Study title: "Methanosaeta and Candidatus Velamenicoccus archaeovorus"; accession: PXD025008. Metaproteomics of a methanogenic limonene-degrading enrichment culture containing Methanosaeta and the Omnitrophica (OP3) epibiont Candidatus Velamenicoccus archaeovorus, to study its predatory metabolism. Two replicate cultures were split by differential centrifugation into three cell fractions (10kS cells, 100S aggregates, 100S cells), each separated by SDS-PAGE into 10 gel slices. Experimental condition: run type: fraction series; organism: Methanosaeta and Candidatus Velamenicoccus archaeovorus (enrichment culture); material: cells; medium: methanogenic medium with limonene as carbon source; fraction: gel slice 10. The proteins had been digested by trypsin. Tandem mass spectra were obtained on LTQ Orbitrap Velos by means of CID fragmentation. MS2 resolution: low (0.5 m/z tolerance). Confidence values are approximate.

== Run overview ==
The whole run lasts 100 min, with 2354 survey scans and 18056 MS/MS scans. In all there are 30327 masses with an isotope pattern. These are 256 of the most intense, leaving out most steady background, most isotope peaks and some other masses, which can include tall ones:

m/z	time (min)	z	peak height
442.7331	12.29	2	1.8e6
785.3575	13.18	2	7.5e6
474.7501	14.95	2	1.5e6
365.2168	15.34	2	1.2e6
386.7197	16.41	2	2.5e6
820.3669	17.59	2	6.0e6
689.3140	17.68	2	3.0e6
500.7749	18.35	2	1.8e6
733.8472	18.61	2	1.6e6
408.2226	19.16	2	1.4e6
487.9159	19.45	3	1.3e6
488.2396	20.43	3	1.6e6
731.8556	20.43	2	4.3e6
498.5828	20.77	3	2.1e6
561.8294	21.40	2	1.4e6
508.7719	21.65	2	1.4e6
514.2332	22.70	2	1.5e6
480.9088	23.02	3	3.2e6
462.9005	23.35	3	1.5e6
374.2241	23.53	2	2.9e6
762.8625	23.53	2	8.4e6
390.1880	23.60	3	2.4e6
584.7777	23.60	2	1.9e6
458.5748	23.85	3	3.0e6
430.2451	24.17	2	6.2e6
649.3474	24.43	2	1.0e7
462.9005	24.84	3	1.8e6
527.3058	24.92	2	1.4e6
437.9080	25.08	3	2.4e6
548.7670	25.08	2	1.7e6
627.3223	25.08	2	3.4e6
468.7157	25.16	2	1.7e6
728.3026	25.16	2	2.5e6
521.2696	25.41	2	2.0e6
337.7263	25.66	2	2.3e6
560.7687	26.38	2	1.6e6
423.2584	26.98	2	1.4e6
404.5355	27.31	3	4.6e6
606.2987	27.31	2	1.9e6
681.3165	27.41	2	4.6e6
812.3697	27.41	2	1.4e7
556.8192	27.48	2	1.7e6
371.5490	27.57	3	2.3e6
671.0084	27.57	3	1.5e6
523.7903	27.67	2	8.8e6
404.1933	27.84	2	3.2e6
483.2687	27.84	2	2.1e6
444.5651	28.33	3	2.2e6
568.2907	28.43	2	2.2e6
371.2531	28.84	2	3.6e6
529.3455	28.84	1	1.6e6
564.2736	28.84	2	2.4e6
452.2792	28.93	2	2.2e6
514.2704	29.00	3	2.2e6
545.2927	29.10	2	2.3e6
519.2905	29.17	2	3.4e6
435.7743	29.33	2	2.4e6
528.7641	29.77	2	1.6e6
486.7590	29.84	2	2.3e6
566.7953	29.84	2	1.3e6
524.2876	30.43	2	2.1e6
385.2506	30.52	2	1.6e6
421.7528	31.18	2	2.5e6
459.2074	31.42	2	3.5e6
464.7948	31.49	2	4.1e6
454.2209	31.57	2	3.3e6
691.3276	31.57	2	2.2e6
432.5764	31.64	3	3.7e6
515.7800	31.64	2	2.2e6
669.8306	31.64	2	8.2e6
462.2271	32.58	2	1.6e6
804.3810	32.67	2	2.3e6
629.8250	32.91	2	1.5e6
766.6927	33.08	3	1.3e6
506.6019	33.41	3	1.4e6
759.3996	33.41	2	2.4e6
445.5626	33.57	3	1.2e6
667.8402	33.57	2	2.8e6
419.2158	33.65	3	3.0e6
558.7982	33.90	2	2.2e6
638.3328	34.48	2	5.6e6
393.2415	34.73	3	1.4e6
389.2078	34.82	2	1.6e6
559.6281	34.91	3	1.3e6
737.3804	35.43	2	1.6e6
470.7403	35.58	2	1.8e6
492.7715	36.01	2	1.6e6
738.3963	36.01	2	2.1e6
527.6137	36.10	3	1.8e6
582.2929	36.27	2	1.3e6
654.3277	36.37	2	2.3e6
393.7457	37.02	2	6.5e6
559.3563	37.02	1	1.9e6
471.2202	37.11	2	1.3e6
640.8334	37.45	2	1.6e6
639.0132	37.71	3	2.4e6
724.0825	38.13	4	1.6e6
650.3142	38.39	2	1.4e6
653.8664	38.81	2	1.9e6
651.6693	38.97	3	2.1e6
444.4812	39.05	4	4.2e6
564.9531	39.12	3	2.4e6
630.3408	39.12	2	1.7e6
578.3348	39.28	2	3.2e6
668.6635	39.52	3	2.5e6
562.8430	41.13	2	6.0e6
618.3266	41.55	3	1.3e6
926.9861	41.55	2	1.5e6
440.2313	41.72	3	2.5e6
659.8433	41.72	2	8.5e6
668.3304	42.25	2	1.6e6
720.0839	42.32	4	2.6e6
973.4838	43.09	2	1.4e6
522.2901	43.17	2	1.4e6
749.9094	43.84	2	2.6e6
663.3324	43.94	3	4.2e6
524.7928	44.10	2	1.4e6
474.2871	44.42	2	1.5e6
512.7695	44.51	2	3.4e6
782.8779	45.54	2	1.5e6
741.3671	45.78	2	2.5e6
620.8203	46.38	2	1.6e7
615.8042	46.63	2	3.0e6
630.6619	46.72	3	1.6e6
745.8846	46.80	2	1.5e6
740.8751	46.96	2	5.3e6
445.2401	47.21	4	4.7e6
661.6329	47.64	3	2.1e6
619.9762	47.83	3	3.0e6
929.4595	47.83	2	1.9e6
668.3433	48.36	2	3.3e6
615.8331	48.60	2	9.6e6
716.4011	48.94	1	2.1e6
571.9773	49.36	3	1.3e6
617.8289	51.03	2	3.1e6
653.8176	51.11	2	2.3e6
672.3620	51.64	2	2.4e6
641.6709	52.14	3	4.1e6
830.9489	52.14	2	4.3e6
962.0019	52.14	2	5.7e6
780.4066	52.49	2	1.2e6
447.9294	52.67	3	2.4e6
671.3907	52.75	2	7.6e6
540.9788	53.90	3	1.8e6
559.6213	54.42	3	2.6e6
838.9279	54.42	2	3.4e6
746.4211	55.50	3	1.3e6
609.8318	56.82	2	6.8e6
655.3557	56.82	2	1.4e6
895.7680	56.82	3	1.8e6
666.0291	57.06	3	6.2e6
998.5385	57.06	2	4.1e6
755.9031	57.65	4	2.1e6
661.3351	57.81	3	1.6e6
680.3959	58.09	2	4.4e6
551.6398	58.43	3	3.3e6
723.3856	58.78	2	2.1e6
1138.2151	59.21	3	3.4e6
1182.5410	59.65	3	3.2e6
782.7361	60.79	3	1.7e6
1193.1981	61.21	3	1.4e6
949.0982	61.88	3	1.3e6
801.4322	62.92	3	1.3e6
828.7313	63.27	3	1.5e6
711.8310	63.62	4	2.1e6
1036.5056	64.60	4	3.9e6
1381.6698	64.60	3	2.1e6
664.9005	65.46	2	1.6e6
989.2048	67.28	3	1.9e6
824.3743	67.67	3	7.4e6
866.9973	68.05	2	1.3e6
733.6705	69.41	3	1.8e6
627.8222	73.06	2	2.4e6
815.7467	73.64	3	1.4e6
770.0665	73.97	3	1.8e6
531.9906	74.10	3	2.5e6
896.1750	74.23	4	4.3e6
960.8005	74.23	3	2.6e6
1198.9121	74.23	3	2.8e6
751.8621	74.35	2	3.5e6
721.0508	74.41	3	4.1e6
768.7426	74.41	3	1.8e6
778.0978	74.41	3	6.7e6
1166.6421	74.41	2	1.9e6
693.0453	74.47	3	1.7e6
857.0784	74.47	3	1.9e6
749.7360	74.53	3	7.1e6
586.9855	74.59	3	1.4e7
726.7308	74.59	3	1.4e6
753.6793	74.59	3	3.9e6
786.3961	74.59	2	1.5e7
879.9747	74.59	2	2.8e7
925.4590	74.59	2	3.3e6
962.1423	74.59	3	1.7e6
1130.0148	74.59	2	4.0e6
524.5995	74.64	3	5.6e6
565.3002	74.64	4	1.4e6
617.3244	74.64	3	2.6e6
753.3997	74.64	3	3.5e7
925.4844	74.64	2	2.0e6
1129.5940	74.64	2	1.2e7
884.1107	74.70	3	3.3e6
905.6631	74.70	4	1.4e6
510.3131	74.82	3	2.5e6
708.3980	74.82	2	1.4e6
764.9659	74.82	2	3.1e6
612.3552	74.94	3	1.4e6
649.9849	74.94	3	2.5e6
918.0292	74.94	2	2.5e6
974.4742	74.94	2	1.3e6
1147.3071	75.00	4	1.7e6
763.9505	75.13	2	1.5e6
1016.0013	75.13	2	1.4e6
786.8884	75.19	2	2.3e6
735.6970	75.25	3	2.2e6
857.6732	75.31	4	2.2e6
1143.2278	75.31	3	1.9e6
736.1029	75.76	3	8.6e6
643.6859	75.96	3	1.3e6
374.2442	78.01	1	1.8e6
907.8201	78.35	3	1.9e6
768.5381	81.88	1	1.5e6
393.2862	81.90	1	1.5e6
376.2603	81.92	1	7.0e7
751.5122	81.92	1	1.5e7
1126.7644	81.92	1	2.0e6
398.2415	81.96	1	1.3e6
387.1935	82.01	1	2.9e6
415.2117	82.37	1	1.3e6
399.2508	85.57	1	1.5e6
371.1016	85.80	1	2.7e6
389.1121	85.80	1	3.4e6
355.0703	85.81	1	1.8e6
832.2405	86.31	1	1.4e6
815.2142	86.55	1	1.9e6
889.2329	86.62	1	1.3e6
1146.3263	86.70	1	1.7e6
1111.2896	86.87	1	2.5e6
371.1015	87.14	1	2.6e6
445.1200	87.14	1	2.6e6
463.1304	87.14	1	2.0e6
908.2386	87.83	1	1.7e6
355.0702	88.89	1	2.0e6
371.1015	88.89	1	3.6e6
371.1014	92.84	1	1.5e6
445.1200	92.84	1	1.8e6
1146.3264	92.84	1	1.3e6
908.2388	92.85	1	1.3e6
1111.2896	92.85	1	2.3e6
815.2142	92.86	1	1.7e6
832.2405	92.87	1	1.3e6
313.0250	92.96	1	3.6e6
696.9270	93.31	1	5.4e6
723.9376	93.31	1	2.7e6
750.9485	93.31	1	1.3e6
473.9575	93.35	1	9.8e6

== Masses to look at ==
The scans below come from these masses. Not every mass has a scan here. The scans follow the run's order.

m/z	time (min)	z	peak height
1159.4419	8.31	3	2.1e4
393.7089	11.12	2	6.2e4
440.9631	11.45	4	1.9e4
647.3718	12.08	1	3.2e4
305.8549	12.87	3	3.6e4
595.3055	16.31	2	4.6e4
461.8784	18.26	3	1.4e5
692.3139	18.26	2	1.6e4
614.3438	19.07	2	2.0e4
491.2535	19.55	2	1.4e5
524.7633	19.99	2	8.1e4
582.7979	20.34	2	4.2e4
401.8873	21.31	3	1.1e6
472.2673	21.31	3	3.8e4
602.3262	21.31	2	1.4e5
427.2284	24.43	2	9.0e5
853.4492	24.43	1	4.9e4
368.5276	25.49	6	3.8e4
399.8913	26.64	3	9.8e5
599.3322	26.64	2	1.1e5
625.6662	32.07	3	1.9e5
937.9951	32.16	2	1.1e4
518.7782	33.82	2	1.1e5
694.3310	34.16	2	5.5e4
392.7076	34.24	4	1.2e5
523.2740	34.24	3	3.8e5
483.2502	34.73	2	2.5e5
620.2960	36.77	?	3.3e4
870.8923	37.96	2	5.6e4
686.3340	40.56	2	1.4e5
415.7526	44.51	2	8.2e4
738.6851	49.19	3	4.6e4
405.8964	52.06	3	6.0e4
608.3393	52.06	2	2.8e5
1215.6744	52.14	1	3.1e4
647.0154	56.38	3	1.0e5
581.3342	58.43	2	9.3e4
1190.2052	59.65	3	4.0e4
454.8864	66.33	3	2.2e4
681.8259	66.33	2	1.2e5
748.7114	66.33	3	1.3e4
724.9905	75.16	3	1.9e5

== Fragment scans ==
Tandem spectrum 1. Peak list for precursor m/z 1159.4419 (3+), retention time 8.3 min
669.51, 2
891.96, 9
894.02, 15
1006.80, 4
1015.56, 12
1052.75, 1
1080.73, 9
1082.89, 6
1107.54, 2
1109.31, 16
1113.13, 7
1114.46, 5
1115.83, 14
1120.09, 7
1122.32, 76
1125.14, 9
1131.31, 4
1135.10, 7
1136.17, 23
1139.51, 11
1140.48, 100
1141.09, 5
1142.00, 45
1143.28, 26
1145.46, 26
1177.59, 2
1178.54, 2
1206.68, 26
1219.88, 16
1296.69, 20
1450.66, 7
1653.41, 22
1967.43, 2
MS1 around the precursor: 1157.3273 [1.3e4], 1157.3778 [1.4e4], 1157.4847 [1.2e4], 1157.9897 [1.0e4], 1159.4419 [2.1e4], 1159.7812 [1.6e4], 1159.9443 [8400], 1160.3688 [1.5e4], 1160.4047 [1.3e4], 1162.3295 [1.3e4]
Peak labels: -
Leading candidate: unassigned

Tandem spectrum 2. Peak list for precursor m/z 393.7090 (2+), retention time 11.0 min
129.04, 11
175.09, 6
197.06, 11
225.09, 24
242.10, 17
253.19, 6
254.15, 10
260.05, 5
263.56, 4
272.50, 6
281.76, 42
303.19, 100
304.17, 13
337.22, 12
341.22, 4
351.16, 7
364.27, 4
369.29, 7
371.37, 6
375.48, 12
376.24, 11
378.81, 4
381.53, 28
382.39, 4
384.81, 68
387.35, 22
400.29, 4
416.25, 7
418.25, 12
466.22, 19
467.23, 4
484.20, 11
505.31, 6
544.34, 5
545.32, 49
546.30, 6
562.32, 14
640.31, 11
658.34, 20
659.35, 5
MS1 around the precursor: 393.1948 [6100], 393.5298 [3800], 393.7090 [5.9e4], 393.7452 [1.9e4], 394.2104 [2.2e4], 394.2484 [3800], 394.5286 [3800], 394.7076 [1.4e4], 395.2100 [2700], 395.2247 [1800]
Peak labels: {"y1-H2O": 129.04, "a2": 197.06, "b2": 225.09, "y4^2": 253.19, "a3": 254.15, "y5^2": 281.76, "y2": 303.19, "a4": 341.22, "b4-H2O": 351.16, "b4": 369.29, "parent-H2O^2": 384.81, "y3-H2O": 400.29, "y3": 418.25, "b5-H2O": 466.22, "b5": 484.20, "y4": 505.31, "y5-H2O": 544.34, "y5": 562.32, "b6": 640.31, "y6-NH3": 658.34, "y6-NH3 M+1": 659.35}
Leading candidate: [-17.0265]-QLGSDRK - 0.85

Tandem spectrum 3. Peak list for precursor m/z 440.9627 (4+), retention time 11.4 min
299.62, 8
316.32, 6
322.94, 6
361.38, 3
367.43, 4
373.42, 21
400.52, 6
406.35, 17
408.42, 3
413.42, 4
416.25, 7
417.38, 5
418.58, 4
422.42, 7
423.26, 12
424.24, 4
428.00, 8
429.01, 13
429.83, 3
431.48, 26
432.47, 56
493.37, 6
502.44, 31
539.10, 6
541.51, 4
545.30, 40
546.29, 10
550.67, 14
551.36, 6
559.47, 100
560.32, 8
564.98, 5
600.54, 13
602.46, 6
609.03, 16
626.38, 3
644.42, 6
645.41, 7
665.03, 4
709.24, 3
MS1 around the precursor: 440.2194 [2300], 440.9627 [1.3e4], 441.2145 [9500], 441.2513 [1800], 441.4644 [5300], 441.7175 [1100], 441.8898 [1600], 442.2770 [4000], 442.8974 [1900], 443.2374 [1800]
Peak labels: {"y8^3": 373.42, "y9^3": 406.35, "b4": 416.25, "y7^2": 502.44, "b5": 545.30, "b5 M+1": 546.29, "y8^2": 559.47, "y9^2": 609.03, "b6-H2O": 626.38, "b6": 644.42}
Leading candidate: KSEAEVNEQDYHRR - 0.99

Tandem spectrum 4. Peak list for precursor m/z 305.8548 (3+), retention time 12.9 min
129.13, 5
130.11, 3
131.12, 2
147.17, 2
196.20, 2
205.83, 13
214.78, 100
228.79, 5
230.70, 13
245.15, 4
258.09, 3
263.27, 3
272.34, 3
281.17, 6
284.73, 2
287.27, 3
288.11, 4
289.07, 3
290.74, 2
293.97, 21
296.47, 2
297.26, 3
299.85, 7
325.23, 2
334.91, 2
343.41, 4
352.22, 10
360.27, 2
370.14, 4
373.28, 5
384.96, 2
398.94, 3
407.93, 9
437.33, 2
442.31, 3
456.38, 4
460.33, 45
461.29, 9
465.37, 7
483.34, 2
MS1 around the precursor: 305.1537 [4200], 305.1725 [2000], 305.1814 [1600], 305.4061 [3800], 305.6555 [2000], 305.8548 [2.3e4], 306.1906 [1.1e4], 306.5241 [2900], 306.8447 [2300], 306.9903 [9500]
Peak labels: -
Leading candidate: none found

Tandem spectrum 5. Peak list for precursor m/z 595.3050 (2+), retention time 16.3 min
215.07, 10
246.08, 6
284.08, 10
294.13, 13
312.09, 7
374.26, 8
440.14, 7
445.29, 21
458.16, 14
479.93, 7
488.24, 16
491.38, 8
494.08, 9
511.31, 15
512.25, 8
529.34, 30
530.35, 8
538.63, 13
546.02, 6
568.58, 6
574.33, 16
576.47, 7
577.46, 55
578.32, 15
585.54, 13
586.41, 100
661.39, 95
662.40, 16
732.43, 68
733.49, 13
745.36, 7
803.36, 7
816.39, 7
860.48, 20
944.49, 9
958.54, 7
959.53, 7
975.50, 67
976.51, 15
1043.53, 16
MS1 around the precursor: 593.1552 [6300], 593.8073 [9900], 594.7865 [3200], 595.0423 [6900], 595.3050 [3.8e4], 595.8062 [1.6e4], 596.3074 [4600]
Peak labels: {"b2": 215.07, "y2": 246.08, "b3-H2O": 312.09, "y3": 374.26, "b4-H2O": 440.14, "y4": 445.29, "b4": 458.16, "y9^2": 488.24, "b5-H2O": 511.31, "b5": 529.34, "b5 M+1": 530.35, "y5": 574.33, "parent-H2O^2": 586.41, "y6": 661.39, "y6 M+1": 662.40, "y7": 732.43, "y7 M+1": 733.49, "b7": 745.36, "b8": 816.39, "y8": 860.48, "b9": 944.49, "y9-NH3": 958.54, "y9": 975.50, "y9 M+1": 976.51, "b10": 1043.53}
Leading candidate: LTDQASEAQVK - 0.99

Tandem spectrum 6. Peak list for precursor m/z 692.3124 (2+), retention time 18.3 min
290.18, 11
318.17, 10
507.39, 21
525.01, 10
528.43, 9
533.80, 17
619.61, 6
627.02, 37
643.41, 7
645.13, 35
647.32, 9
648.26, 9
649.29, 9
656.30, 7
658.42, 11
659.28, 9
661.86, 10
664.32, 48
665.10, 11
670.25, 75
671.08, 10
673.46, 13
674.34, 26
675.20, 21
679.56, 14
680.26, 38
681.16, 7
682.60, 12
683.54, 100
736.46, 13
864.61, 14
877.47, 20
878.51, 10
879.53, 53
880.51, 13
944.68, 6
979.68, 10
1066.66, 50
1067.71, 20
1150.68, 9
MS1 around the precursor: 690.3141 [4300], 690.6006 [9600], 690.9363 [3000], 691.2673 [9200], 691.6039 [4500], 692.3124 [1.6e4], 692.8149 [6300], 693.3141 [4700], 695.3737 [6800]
Peak labels: {"a2": 290.18, "b2": 318.17, "y5": 507.39, "y10-H2O^2": 525.01, "y10^2": 533.80, "b11^2": 619.61, "y11^2": 627.02, "b5": 648.26, "parent-H2O^2": 683.54, "y7": 736.46, "y8": 864.61, "b7": 877.47, "b7 M+1": 878.51, "y9": 979.68, "y10": 1066.66, "y10 M+1": 1067.71, "b10": 1150.68}
Leading candidate: MWSDKNDSSVSK - 0.98

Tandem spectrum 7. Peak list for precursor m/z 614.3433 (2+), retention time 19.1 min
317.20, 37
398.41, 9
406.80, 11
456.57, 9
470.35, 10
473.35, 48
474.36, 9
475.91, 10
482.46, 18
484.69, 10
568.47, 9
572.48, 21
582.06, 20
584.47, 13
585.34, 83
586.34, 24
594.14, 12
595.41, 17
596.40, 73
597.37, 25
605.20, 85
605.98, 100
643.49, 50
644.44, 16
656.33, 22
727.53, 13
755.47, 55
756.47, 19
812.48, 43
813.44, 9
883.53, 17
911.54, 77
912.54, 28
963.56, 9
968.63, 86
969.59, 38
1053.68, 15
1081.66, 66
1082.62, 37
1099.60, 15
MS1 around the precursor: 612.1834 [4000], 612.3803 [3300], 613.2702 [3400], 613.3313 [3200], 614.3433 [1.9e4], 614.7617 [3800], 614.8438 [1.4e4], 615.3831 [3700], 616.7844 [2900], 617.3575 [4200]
Peak labels: {"y3": 317.20, "b8^2": 406.80, "b4": 470.35, "y5": 473.35, "y5 M+1": 474.36, "y6": 572.48, "b5": 585.34, "b5 M+1": 586.34, "parent-H2O^2": 605.20, "y7": 643.49, "y7 M+1": 644.44, "b6": 656.33, "b7": 755.47, "b7 M+1": 756.47, "b8": 812.48, "b8 M+1": 813.44, "a9": 883.53, "b9": 911.54, "b9 M+1": 912.54, "b10": 968.63, "b10 M+1": 969.59, "y11-H2O or a11": 1053.68, "b11": 1081.66, "b11 M+1": 1082.62}
Leading candidate: RGQQDAVGVGLK - 0.99

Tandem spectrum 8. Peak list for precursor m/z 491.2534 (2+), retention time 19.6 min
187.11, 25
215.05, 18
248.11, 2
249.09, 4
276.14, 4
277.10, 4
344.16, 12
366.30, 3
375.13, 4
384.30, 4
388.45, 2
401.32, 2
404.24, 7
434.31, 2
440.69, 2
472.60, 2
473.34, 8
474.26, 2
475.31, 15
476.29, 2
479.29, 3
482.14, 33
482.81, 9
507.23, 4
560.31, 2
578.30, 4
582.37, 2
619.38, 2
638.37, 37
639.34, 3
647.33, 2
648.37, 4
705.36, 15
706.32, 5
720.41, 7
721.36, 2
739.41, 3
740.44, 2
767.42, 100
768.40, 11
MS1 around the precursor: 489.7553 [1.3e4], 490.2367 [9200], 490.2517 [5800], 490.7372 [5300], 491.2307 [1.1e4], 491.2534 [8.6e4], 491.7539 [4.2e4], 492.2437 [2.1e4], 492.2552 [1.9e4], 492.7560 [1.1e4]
Peak labels: {"a2": 187.11, "b2": 215.05, "y2": 276.14, "b3": 344.16, "y6^2": 384.30, "y3": 404.24, "y7^2": 440.69, "y4": 475.31, "y4 M+1": 476.29, "a4": 479.29, "parent-H2O^2": 482.14, "b4": 507.23, "b5-H2O": 560.31, "b5": 578.30, "y5": 638.37, "y5 M+1": 639.34, "b6": 706.32, "y6": 767.42, "y6 M+1": 768.40}
Leading candidate: TLEYAQTR - 0.99

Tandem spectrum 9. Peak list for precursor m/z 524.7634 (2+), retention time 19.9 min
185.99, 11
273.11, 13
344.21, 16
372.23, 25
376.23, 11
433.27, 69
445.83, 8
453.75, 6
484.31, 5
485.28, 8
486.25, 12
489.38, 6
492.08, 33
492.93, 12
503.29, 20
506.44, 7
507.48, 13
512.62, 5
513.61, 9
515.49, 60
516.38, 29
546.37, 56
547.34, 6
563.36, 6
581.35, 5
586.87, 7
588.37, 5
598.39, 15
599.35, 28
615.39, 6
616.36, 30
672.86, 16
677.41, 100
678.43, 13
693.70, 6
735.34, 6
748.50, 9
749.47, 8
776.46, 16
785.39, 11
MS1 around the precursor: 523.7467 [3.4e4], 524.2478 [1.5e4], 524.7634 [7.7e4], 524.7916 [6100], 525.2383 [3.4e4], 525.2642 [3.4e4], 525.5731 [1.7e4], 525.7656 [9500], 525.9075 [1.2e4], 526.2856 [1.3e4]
Peak labels: {"b3": 273.11, "a4": 344.21, "b4": 372.23, "y3": 376.23, "y4": 433.27, "y8^2": 445.83, "b5-H2O": 485.28, "b5-NH3": 486.25, "b5": 503.29, "parent-H2O^2": 515.49, "y5": 546.37, "y5 M+1": 547.34, "a6": 588.37, "b6-H2O": 598.39, "b6-NH3": 599.35, "b6": 616.36, "y6": 677.41, "y6 M+1": 678.43, "y7": 776.46}
Leading candidate: TGNVMLGSNR - 0.99

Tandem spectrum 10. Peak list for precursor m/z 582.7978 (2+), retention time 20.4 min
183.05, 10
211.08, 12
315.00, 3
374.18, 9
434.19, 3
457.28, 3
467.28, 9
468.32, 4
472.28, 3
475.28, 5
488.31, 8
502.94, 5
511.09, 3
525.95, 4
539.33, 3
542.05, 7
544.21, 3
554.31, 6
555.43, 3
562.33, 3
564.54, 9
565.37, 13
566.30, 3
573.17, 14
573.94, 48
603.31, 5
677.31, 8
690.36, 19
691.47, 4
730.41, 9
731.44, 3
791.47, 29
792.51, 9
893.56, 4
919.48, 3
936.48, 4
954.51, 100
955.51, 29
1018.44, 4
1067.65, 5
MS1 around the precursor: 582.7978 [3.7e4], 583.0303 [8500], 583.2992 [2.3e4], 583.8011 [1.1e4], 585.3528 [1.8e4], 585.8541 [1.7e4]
Peak labels: {"a2": 183.05, "b2": 211.08, "b3": 374.18, "b4-H2O": 457.28, "b4": 475.28, "y4": 488.31, "b5-H2O": 544.21, "b5": 562.33, "parent-H2O^2": 573.94, "y5": 603.31, "b6": 677.31, "y6": 690.36, "y6 M+1": 691.47, "y7": 791.47, "y7 M+1": 792.51, "b8": 919.48, "y8-H2O": 936.48, "y8": 954.51, "y8 M+1": 955.51, "b9": 1018.44, "y9": 1067.65}
Leading candidate: PIYTSDQNVK - 0.99

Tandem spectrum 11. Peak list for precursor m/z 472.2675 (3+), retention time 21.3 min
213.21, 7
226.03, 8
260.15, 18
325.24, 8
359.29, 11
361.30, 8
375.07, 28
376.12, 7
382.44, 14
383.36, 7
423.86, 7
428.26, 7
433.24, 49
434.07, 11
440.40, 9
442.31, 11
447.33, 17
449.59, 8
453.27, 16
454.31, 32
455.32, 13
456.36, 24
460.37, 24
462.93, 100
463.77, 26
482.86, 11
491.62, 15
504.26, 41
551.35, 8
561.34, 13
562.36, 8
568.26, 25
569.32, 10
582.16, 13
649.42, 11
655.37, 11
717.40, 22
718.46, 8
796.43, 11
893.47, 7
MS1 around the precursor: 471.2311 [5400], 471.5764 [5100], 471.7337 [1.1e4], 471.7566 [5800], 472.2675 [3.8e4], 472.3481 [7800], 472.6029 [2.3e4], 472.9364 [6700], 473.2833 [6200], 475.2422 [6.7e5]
Peak labels: -
Leading candidate: no reliable match

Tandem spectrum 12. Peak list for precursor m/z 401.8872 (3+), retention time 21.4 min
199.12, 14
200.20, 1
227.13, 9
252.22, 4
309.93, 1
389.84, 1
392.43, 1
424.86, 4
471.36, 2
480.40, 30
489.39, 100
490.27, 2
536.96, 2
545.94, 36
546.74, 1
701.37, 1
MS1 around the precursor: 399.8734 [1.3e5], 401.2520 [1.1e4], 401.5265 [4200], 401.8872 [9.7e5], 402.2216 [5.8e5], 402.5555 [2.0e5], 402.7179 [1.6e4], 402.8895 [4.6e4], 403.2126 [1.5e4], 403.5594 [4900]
Peak labels: {"a2": 199.12, "b2": 227.13, "y4^2": 252.22, "y7^2": 424.86, "y8-H2O^2": 480.40, "y8^2": 489.39, "y9^2": 545.94, "b6": 701.37}
Leading candidate: IIETEDDKKL - 0.99

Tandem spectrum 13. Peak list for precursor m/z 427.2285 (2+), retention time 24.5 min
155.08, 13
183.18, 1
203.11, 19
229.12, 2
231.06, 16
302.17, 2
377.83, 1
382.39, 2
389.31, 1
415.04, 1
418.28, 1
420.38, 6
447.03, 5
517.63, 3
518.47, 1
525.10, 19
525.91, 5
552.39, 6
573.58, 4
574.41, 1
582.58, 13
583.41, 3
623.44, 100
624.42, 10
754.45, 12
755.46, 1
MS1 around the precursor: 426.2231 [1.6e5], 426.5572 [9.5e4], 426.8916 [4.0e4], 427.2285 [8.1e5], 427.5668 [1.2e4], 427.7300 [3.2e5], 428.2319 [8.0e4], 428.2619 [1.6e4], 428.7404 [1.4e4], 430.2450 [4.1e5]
Peak labels: {"a2": 203.11, "b2": 231.06, "b3": 302.17, "y3": 389.31, "y4": 552.39, "y5": 623.44, "y5 M+1": 624.42, "y6": 754.45, "y6 M+1": 755.46}
Leading candidate: VMAYIEK - 0.98

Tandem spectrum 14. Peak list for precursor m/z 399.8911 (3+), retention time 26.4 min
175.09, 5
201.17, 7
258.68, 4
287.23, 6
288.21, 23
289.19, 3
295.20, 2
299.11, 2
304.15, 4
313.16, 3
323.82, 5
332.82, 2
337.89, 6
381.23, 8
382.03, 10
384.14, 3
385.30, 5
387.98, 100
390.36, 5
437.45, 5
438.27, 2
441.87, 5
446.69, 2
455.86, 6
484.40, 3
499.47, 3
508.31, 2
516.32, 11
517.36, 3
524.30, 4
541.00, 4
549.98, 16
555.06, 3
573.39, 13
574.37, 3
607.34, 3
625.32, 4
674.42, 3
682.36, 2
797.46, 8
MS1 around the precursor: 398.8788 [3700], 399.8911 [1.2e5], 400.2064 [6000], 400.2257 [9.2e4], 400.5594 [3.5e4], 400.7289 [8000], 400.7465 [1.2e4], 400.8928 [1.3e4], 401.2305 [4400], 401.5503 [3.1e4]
Peak labels: {"y1": 175.09, "b2": 201.17, "y4^2": 258.68, "y5^2": 287.23, "y2": 288.21, "b6^2": 313.16, "y6^2": 337.89, "y7^2": 381.23, "b9^2": 455.86, "y4": 516.32, "y4 M+1": 517.36, "b5": 524.30, "y10^2": 549.98, "y5": 573.39, "y5 M+1": 574.37, "b6-H2O": 607.34, "b6": 625.32, "y6": 674.42, "b7": 682.36, "b8": 797.46}
Leading candidate: VTHVSTGDILR - 0.99

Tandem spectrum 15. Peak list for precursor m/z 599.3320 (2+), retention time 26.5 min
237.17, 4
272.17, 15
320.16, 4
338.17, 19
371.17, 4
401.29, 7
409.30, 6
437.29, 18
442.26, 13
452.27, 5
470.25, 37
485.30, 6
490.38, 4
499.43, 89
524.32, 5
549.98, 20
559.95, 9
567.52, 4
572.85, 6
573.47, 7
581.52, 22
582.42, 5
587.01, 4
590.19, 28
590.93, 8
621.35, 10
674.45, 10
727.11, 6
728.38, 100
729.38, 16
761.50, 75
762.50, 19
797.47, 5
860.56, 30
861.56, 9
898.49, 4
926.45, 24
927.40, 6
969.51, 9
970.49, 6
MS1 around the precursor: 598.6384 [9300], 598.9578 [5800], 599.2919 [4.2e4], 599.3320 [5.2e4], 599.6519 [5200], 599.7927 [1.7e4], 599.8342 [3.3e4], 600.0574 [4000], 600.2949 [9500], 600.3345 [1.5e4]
The same neutral mass as scan 14, at another charge and at about the same time. Shared peaks include that scan's b5, b8, y5, y6 and y10^2.
Peak labels: {"b3-H2O": 320.16, "b3": 338.17, "y3": 401.29, "a4": 409.30, "b4": 437.29, "y9-H2O^2": 490.38, "y9^2": 499.43, "b5": 524.32, "y10^2": 549.98, "y5": 573.47, "parent-H2O^2": 590.19, "y6": 674.45, "y7": 761.50, "y7 M+1": 762.50, "b8": 797.47, "y8": 860.56, "y8 M+1": 861.56}
Leading candidate: VTHVSTGDILR - 0.99

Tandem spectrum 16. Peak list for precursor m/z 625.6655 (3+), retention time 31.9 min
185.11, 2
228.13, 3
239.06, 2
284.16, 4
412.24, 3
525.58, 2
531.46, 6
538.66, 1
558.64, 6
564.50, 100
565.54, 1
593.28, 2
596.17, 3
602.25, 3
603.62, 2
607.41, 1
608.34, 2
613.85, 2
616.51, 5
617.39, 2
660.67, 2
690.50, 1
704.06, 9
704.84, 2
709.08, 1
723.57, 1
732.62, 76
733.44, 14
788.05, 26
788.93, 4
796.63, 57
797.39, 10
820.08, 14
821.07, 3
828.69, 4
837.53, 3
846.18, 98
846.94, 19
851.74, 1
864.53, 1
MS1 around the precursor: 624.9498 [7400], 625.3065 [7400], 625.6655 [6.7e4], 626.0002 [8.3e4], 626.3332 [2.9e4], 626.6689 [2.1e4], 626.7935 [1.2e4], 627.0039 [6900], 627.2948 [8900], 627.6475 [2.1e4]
Peak labels: {"b2": 185.11, "b3": 284.16, "b4": 412.24, "y14^3": 531.46, "y15^3": 564.50, "y16^3": 602.25, "y11^2": 660.67, "y12^2": 704.06, "y13^2": 732.62, "y14^2": 796.63, "y15^2": 846.18}
Leading candidate: AIVQGSEDQEKYPIVAK - 0.99

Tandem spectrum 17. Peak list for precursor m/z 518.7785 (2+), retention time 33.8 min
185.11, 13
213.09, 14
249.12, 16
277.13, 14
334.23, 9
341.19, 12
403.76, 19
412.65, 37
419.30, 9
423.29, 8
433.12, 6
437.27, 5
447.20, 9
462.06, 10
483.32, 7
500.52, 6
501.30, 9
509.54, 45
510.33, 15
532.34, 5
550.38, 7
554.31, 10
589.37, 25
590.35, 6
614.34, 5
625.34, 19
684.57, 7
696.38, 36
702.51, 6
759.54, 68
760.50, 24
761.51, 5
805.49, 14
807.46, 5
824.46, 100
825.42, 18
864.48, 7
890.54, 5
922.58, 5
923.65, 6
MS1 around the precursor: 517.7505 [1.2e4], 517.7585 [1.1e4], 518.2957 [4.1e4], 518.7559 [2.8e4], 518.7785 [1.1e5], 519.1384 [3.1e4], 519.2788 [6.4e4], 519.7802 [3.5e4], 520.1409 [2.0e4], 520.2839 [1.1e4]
Peak labels: {"a2": 185.11, "b2": 213.09, "b3": 341.19, "y7-H2O^2": 403.76, "y7^2": 412.65, "y3": 423.29, "b5": 483.32, "parent-H2O^2": 509.54, "y4": 554.31, "b6": 614.34, "y5": 625.34, "y6": 696.38, "y7-NH3": 807.46, "y7": 824.46, "y7 M+1": 825.42, "b8": 890.54, "y8": 923.65}
Leading candidate: IVQAAMFEK - 0.99

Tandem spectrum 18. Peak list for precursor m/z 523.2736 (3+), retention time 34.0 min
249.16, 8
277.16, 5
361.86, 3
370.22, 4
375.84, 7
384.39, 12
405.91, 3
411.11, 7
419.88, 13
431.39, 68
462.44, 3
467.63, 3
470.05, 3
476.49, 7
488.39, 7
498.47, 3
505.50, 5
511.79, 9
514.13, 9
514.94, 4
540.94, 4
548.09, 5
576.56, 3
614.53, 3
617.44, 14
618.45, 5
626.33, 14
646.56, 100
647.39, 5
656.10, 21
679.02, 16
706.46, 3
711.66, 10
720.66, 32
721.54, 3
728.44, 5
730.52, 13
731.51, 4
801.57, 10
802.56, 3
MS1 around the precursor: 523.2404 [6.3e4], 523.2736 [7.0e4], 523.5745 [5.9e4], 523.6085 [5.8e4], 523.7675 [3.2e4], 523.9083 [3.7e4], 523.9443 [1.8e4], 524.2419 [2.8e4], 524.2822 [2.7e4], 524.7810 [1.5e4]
Peak labels: {"b7^2": 384.39, "b8^2": 419.88, "y8^2": 470.05, "b9^2": 476.49, "y4": 488.39, "y9^2": 498.47, "b10^2": 540.94, "y10^2": 548.09, "b11^2": 576.56, "y5": 617.44, "y5 M+1": 618.45, "y12^2": 656.10, "y13-H2O^2": 711.66, "y13^2": 720.66, "y6": 730.52, "y6 M+1": 731.51, "y7": 801.57, "y7 M+1": 802.56}
Leading candidate: KESEVGHAIEAIER - 0.99

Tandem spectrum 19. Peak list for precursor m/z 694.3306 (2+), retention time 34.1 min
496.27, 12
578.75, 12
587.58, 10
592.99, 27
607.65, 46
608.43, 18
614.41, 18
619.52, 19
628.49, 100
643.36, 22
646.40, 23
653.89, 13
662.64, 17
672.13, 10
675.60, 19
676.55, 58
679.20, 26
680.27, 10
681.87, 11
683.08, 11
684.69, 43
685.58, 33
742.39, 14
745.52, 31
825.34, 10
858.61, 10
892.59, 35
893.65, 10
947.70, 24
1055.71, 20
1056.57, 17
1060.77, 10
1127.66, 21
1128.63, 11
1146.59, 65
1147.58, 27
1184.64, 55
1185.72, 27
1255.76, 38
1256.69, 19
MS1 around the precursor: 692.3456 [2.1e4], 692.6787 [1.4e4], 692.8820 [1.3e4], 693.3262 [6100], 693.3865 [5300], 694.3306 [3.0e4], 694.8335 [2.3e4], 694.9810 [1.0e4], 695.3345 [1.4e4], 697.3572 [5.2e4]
Peak labels: {"y4": 496.27, "b10^2": 592.99, "b6-H2O or b11^2": 628.49, "y5": 643.36, "b6": 646.40, "y6": 742.39, "b7": 745.52, "b8": 892.59, "b8 M+1": 893.65, "b9": 1055.71, "b9 M+1": 1056.57, "y10": 1146.59, "y10 M+1": 1147.58, "b10": 1184.64, "b10 M+1": 1185.72, "b11": 1255.76, "b11 M+1": 1256.69}
Leading candidate: KLPSGYVM[+15.9949]YEAN - 0.99

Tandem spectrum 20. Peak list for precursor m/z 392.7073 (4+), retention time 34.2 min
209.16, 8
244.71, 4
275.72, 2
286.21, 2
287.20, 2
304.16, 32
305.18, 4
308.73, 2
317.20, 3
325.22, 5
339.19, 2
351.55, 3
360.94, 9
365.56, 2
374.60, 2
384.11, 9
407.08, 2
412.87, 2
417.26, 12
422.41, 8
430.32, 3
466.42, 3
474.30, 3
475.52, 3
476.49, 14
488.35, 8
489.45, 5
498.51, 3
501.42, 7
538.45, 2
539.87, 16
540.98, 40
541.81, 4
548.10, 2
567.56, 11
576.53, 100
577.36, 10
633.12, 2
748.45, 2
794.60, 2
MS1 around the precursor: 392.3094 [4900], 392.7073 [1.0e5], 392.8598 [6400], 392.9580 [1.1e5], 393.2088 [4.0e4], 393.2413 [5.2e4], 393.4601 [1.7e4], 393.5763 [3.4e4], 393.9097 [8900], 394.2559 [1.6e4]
The same neutral mass as scan 18, in a different charge state and at about the same time. The peaks in common include scan 18's b7^2, b9^2, b10^2, b11^2, y4, y9^2 and y10^2.
Peak labels: {"y3^2": 209.16, "y4^2": 244.71, "y2": 304.16, "a3": 317.20, "b10^3": 360.94, "b7^2": 384.11, "y3": 417.26, "b12^3": 422.41, "b4": 474.30, "b9^2": 476.49, "y4": 488.35, "y9^2": 498.51, "b10^2": 540.98, "y10^2": 548.10, "b11-H2O^2": 567.56, "b11^2": 576.53, "b12^2": 633.12}
Leading candidate: KESEVGHAIEAIER - 0.99

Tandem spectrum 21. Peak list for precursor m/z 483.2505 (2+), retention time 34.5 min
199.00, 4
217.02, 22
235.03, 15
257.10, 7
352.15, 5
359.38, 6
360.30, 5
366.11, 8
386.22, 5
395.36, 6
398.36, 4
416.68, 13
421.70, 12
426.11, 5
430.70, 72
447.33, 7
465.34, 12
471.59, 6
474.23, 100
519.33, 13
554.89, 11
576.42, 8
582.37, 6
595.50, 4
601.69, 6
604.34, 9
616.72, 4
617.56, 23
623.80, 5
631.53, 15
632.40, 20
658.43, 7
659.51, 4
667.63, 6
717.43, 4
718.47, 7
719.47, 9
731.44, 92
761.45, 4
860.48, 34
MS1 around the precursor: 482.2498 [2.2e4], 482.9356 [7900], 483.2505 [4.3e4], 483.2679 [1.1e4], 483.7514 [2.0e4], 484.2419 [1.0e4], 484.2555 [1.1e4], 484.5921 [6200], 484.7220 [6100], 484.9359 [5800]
Peak labels: {"y2-H2O": 217.02, "y2": 235.03, "b3": 257.10, "b4-H2O": 386.22, "b8^2": 430.70, "y4": 447.33, "parent-H2O^2": 474.23, "b5": 519.33, "a6": 604.34, "b6": 632.40, "b7": 731.44, "b8": 860.48}
Leading candidate: AGKFDLVES - 0.75

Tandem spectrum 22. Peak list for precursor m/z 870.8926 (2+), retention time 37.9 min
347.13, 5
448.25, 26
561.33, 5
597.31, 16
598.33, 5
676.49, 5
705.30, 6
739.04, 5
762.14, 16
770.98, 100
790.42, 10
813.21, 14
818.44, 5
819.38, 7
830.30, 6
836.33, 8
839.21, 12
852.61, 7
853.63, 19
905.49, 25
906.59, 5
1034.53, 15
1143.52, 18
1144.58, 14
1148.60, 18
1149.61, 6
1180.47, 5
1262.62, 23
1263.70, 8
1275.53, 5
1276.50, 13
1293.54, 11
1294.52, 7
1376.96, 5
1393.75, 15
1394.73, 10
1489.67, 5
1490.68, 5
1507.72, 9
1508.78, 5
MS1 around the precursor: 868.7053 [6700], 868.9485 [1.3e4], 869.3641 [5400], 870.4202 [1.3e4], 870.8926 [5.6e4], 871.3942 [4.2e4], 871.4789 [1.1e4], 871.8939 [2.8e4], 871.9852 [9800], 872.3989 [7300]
Peak labels: {"y3": 347.13, "y4": 448.25, "y5": 561.33, "y6": 676.49, "y12^2": 705.30, "y13-H2O^2": 762.14, "y13^2": 770.98, "y7": 790.42, "b7-NH3": 819.38, "b7": 836.33, "y8": 905.49, "y8 M+1": 906.59, "y9": 1034.53, "y10": 1148.60, "y10 M+1": 1149.61, "b10": 1180.47, "y11": 1262.62, "y11 M+1": 1263.70, "b11-H2O": 1275.53, "b11-NH3": 1276.50, "b11": 1293.54, "b11 M+1": 1294.52, "b13-H2O": 1489.67, "b13": 1507.72, "b13 M+1": 1508.78}
Leading candidate: SIMM[+15.9949]NNEDNDITLSK - 0.60 / SIM[+15.9949]MNNEDNDITLSK - 0.35
Too few site-determining ions to place the modification firmly.

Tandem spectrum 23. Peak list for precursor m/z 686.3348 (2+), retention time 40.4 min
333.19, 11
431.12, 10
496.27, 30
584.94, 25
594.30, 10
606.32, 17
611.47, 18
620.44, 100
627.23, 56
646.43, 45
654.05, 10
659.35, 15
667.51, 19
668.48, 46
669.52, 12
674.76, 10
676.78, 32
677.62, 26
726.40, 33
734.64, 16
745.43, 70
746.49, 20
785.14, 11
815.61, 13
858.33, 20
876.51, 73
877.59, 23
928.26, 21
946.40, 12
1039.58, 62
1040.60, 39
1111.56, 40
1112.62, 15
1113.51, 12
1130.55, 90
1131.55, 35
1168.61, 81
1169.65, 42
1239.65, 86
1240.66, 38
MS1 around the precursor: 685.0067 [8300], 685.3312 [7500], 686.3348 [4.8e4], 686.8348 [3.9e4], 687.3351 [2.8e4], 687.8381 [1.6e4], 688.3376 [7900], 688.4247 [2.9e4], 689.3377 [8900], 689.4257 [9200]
Compared with scan 19, this peptide measures about 15.99 Da lighter. The peaks in common include that scan's b6, b7 and y4. Shifted by that mass, divided by the ion's charge: that scan's b8 to 876.51, b9 to 1039.58, b10 to 1168.61, b10^2 to 584.94, b11 to 1239.65.
Peak labels: {"y3": 333.19, "y4": 496.27, "b10^2": 584.94, "b11^2": 620.44, "y5": 627.23, "b6": 646.43, "y6": 726.40, "b7": 745.43, "b7 M+1": 746.49, "b8": 876.51, "b8 M+1": 877.59, "y8": 946.40, "b9": 1039.58, "b9 M+1": 1040.60, "y10": 1130.55, "y10 M+1": 1131.55, "b10": 1168.61, "b10 M+1": 1169.65, "b11": 1239.65, "b11 M+1": 1240.66}
Leading candidate: KLPSGYVMYEAN - 0.99

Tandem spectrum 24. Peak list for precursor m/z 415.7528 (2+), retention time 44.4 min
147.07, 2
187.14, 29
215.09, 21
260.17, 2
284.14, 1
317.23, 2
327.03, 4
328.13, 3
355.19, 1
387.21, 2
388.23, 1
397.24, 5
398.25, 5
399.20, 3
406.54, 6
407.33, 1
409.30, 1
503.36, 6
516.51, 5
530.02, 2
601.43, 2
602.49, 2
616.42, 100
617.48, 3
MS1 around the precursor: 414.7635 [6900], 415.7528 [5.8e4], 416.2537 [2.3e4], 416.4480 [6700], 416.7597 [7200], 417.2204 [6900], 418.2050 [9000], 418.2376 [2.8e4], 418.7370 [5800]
Peak labels: {"y1": 147.07, "b3": 328.13, "y4": 503.36}
Leading candidate: EVVDIKK - 0.75

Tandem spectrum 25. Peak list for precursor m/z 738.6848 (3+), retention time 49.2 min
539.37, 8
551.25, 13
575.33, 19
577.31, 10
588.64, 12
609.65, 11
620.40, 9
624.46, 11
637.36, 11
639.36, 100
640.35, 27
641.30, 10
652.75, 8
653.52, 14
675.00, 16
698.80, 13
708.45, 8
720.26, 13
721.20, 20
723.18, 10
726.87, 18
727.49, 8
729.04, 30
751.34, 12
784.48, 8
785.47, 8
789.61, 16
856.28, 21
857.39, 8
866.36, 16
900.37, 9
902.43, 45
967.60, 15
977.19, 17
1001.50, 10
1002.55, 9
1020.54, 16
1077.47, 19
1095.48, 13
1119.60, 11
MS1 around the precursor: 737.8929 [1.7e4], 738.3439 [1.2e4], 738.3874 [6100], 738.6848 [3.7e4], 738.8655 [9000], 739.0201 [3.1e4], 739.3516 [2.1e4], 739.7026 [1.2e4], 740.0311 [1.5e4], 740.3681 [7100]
Peak labels: {"b12^2": 624.46, "y5": 637.36, "b13^2": 675.00, "y6": 751.34, "b15^2": 789.61, "y7": 866.36, "b18^2 or y18-H2O^2": 977.19, "b9 or b19^2": 1020.54, "y10": 1095.48, "b10": 1119.60}
Leading candidate: RSFNIDSLSVGATDNPDYSR - 0.90

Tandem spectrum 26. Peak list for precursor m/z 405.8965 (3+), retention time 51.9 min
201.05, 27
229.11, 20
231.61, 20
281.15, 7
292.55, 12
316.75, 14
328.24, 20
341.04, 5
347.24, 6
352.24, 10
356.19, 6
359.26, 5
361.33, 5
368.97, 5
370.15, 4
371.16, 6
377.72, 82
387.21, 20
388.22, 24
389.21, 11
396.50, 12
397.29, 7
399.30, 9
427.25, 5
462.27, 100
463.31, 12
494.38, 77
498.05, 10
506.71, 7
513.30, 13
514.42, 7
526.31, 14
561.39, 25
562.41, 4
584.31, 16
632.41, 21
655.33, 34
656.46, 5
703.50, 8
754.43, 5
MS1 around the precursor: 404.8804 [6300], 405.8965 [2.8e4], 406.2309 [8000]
Peak labels: {"a2": 201.05, "b2": 229.11, "y4^2": 231.61, "y5^2": 281.15, "b7^2": 292.55, "y6^2": 316.75, "b8^2": 328.24, "y3-H2O": 347.24, "y7^2": 352.24, "b4": 371.16, "b9^2": 377.72, "y8^2": 388.22, "y4": 462.27, "y4 M+1": 463.31, "y11^2": 494.38, "b6": 513.30, "b12-H2O^2": 526.31, "y5": 561.39, "y5 M+1": 562.41, "b7": 584.31, "y6": 632.41, "b8": 655.33, "b8 M+1": 656.46, "y7": 703.50, "b9": 754.43}
Leading candidate: DIAAAAAAVPAFK - 0.99

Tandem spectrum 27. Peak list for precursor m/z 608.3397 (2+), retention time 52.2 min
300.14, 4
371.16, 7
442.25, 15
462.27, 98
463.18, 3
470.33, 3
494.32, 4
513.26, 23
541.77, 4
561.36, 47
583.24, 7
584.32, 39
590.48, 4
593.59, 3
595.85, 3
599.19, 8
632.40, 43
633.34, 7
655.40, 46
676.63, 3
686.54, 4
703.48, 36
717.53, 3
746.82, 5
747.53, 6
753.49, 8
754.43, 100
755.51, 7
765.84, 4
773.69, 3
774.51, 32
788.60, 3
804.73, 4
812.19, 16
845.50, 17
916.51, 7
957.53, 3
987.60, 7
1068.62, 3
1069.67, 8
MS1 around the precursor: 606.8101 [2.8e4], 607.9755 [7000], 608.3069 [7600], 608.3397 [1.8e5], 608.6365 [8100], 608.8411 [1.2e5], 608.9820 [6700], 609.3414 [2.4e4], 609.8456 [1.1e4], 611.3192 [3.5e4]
Same neutral mass as scan 26, at another charge and at about the same time. Shared peaks include that scan's b7, b8, b9, y4, y5, y6, y7 and y11^2.
Peak labels: {"b3": 300.14, "b4": 371.16, "b5": 442.25, "y4": 462.27, "y4 M+1": 463.18, "y11^2": 494.32, "b6": 513.26, "y5": 561.36, "b7": 584.32, "parent-H2O^2": 599.19, "y6": 632.40, "y6 M+1": 633.34, "b8": 655.40, "y7": 703.48, "b9": 754.43, "b9 M+1": 755.51, "y8": 774.51, "y9": 845.50, "y10": 916.51, "y11": 987.60, "b12": 1069.67}
Leading candidate: DIAAAAAAVPAFK - 0.99

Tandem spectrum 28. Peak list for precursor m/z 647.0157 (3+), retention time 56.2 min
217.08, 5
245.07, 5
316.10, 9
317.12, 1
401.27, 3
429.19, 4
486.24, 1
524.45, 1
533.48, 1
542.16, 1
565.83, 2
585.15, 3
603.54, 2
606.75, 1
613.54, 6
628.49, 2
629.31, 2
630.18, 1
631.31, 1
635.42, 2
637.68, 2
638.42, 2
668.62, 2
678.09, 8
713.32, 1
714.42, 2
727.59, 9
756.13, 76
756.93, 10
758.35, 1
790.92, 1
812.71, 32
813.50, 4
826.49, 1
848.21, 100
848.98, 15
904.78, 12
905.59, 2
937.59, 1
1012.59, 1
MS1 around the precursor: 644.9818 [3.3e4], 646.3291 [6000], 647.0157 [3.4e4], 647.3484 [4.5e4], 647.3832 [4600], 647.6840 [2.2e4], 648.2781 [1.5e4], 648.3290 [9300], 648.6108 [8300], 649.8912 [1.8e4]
Peak labels: {"a2": 217.08, "b2": 245.07, "b3": 316.10, "a4": 401.27, "b4": 429.19, "y6-H2O": 638.42, "y14^2": 678.09, "y15^2": 727.59, "y16^2": 756.13, "y17^2": 812.71, "y18^2": 848.21, "y19^2": 904.78}
Leading candidate: MLAIGVEGGVADIGLHASTK - 0.99

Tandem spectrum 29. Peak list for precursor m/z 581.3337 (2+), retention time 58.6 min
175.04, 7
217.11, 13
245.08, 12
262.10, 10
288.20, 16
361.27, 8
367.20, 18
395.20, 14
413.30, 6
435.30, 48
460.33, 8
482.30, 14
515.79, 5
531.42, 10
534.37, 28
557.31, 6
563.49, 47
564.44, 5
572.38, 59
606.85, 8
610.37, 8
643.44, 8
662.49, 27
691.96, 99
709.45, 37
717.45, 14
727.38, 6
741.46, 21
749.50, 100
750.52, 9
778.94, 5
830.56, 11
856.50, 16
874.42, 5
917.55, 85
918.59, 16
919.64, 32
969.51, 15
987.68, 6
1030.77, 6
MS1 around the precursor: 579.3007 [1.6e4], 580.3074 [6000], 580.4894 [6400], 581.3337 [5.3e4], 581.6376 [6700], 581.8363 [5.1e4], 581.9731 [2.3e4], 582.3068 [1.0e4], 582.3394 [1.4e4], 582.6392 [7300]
Peak labels: {"y1": 175.04, "y2": 288.20, "b4-H2O": 395.20, "b4": 413.30, "y3": 435.30, "y8^2": 460.33, "b5-H2O": 482.30, "y4": 534.37, "parent-H2O^2": 572.38, "b6-H2O": 610.37, "y5": 662.49, "b7-H2O": 709.45, "b7": 727.38, "y6": 749.50, "y6 M+1": 750.52, "b8-H2O": 856.50, "b8": 874.42, "y8": 919.64, "b9-H2O": 969.51, "b9": 987.68}
Leading candidate: ELGLSQVFIR - 0.99

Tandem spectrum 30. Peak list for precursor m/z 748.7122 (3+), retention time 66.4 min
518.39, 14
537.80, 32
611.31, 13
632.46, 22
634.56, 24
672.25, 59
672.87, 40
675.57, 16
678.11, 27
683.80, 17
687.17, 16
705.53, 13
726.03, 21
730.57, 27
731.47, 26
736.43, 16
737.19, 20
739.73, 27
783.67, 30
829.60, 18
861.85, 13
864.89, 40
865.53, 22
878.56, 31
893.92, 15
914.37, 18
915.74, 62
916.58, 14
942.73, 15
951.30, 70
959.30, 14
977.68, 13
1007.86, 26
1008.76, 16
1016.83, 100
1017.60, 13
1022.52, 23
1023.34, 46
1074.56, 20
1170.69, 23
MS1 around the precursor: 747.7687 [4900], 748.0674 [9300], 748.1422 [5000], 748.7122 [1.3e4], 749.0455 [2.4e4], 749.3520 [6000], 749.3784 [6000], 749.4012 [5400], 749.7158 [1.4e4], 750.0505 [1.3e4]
Peak labels: {"y4": 518.39, "y9^2": 537.80, "y10^2": 611.31, "y5": 632.46, "b11^2 or y16^3": 634.56, "b12^2": 683.80, "y12^2": 726.03, "y13^2": 783.67, "y14^2": 864.89, "y7": 878.56, "y15^2": 915.74, "y16^2": 951.30, "y8": 977.68, "y17^2": 1016.83, "y9": 1074.56, "b10": 1170.69}
Leading candidate: VLMATYDTKFPVMDNPVFR - 0.99

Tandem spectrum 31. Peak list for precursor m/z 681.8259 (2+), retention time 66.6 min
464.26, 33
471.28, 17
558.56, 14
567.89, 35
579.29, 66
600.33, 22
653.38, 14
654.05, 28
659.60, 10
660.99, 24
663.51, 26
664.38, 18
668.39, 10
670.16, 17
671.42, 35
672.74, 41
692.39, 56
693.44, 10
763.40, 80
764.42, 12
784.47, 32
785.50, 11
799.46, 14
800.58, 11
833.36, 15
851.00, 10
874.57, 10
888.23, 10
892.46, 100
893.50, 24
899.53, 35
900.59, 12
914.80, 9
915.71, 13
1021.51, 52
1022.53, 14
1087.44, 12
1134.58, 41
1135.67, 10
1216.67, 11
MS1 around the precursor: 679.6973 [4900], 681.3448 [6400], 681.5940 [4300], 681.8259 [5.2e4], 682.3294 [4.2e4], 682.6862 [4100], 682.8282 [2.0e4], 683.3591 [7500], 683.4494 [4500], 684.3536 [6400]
Peak labels: {"y4": 464.26, "b4": 471.28, "y10^2": 567.89, "y5": 579.29, "b5": 600.33, "b6-H2O": 653.38, "b6": 671.42, "parent-H2O^2": 672.74, "y6": 692.39, "y6 M+1": 693.44, "y7": 763.40, "y7 M+1": 764.42, "b7": 784.47, "b7 M+1": 785.50, "y8": 892.46, "y8 M+1": 893.50, "b8": 899.53, "b8 M+1": 900.59, "y9": 1021.51, "y9 M+1": 1022.53, "b10": 1087.44, "y10": 1134.58, "y10 M+1": 1135.67, "b11": 1216.67}
Leading candidate: LDLEEALDGMEK - 0.99

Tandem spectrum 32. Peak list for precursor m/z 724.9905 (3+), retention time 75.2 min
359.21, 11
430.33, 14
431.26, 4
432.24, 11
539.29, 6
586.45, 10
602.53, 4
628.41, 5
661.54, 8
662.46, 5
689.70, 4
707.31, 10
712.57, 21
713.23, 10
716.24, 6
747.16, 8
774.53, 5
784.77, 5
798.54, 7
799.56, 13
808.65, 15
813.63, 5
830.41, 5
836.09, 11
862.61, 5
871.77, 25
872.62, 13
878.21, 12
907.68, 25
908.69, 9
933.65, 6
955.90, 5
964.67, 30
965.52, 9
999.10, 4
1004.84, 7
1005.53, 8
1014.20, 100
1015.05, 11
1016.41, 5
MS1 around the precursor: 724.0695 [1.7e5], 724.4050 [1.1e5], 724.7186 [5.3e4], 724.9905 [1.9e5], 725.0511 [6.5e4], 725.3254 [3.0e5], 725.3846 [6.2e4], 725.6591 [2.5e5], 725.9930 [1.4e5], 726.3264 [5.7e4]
Peak labels: {"y4": 432.24, "y6": 602.53, "b13-H2O^2 or y7-NH3": 713.23, "b15^2": 836.09, "b16^2": 871.77, "y16^2": 878.21, "b18^2": 964.67, "b19^2": 1014.20}
Leading candidate: DESSPYTAMQMAMQVADAVK - 0.90

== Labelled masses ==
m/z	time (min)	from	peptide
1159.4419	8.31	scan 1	unknown
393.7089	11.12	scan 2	[-17.0265]-QLGSDRK
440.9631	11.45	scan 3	KSEAEVNEQDYHRR
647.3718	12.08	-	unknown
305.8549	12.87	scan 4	unknown
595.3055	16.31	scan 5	LTDQASEAQVK
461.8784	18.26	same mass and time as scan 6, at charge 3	MWSDKNDSSVSK
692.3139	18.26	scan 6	MWSDKNDSSVSK
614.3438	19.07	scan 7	RGQQDAVGVGLK
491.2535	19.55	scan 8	TLEYAQTR
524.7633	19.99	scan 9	TGNVMLGSNR
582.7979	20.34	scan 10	PIYTSDQNVK
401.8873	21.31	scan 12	IIETEDDKKL
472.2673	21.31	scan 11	unknown
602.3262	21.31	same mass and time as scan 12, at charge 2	IIETEDDKKL
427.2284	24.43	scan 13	VMAYIEK
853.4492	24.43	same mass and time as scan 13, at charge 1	VMAYIEK
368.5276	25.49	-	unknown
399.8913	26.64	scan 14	VTHVSTGDILR
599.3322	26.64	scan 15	VTHVSTGDILR
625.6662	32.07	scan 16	AIVQGSEDQEKYPIVAK
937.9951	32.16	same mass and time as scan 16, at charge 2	AIVQGSEDQEKYPIVAK
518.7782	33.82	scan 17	IVQAAMFEK
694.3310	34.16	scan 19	KLPSGYVM[+15.9949]YEAN
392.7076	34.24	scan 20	KESEVGHAIEAIER
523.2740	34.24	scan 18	KESEVGHAIEAIER
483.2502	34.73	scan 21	AGKFDLVES (uncertain)
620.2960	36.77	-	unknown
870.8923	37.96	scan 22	SIMM[+15.9949]NNEDNDITLSK (site uncertain)
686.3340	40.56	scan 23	KLPSGYVMYEAN
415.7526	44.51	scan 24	EVVDIKK (uncertain)
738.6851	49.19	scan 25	RSFNIDSLSVGATDNPDYSR
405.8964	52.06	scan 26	DIAAAAAAVPAFK
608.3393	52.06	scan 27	DIAAAAAAVPAFK
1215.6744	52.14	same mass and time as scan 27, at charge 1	DIAAAAAAVPAFK
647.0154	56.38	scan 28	MLAIGVEGGVADIGLHASTK
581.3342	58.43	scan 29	ELGLSQVFIR
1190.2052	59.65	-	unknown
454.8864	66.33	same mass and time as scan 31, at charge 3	LDLEEALDGMEK
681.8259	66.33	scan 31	LDLEEALDGMEK
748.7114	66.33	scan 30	VLMATYDTKFPVMDNPVFR
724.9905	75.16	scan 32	DESSPYTAMQMAMQVADAVK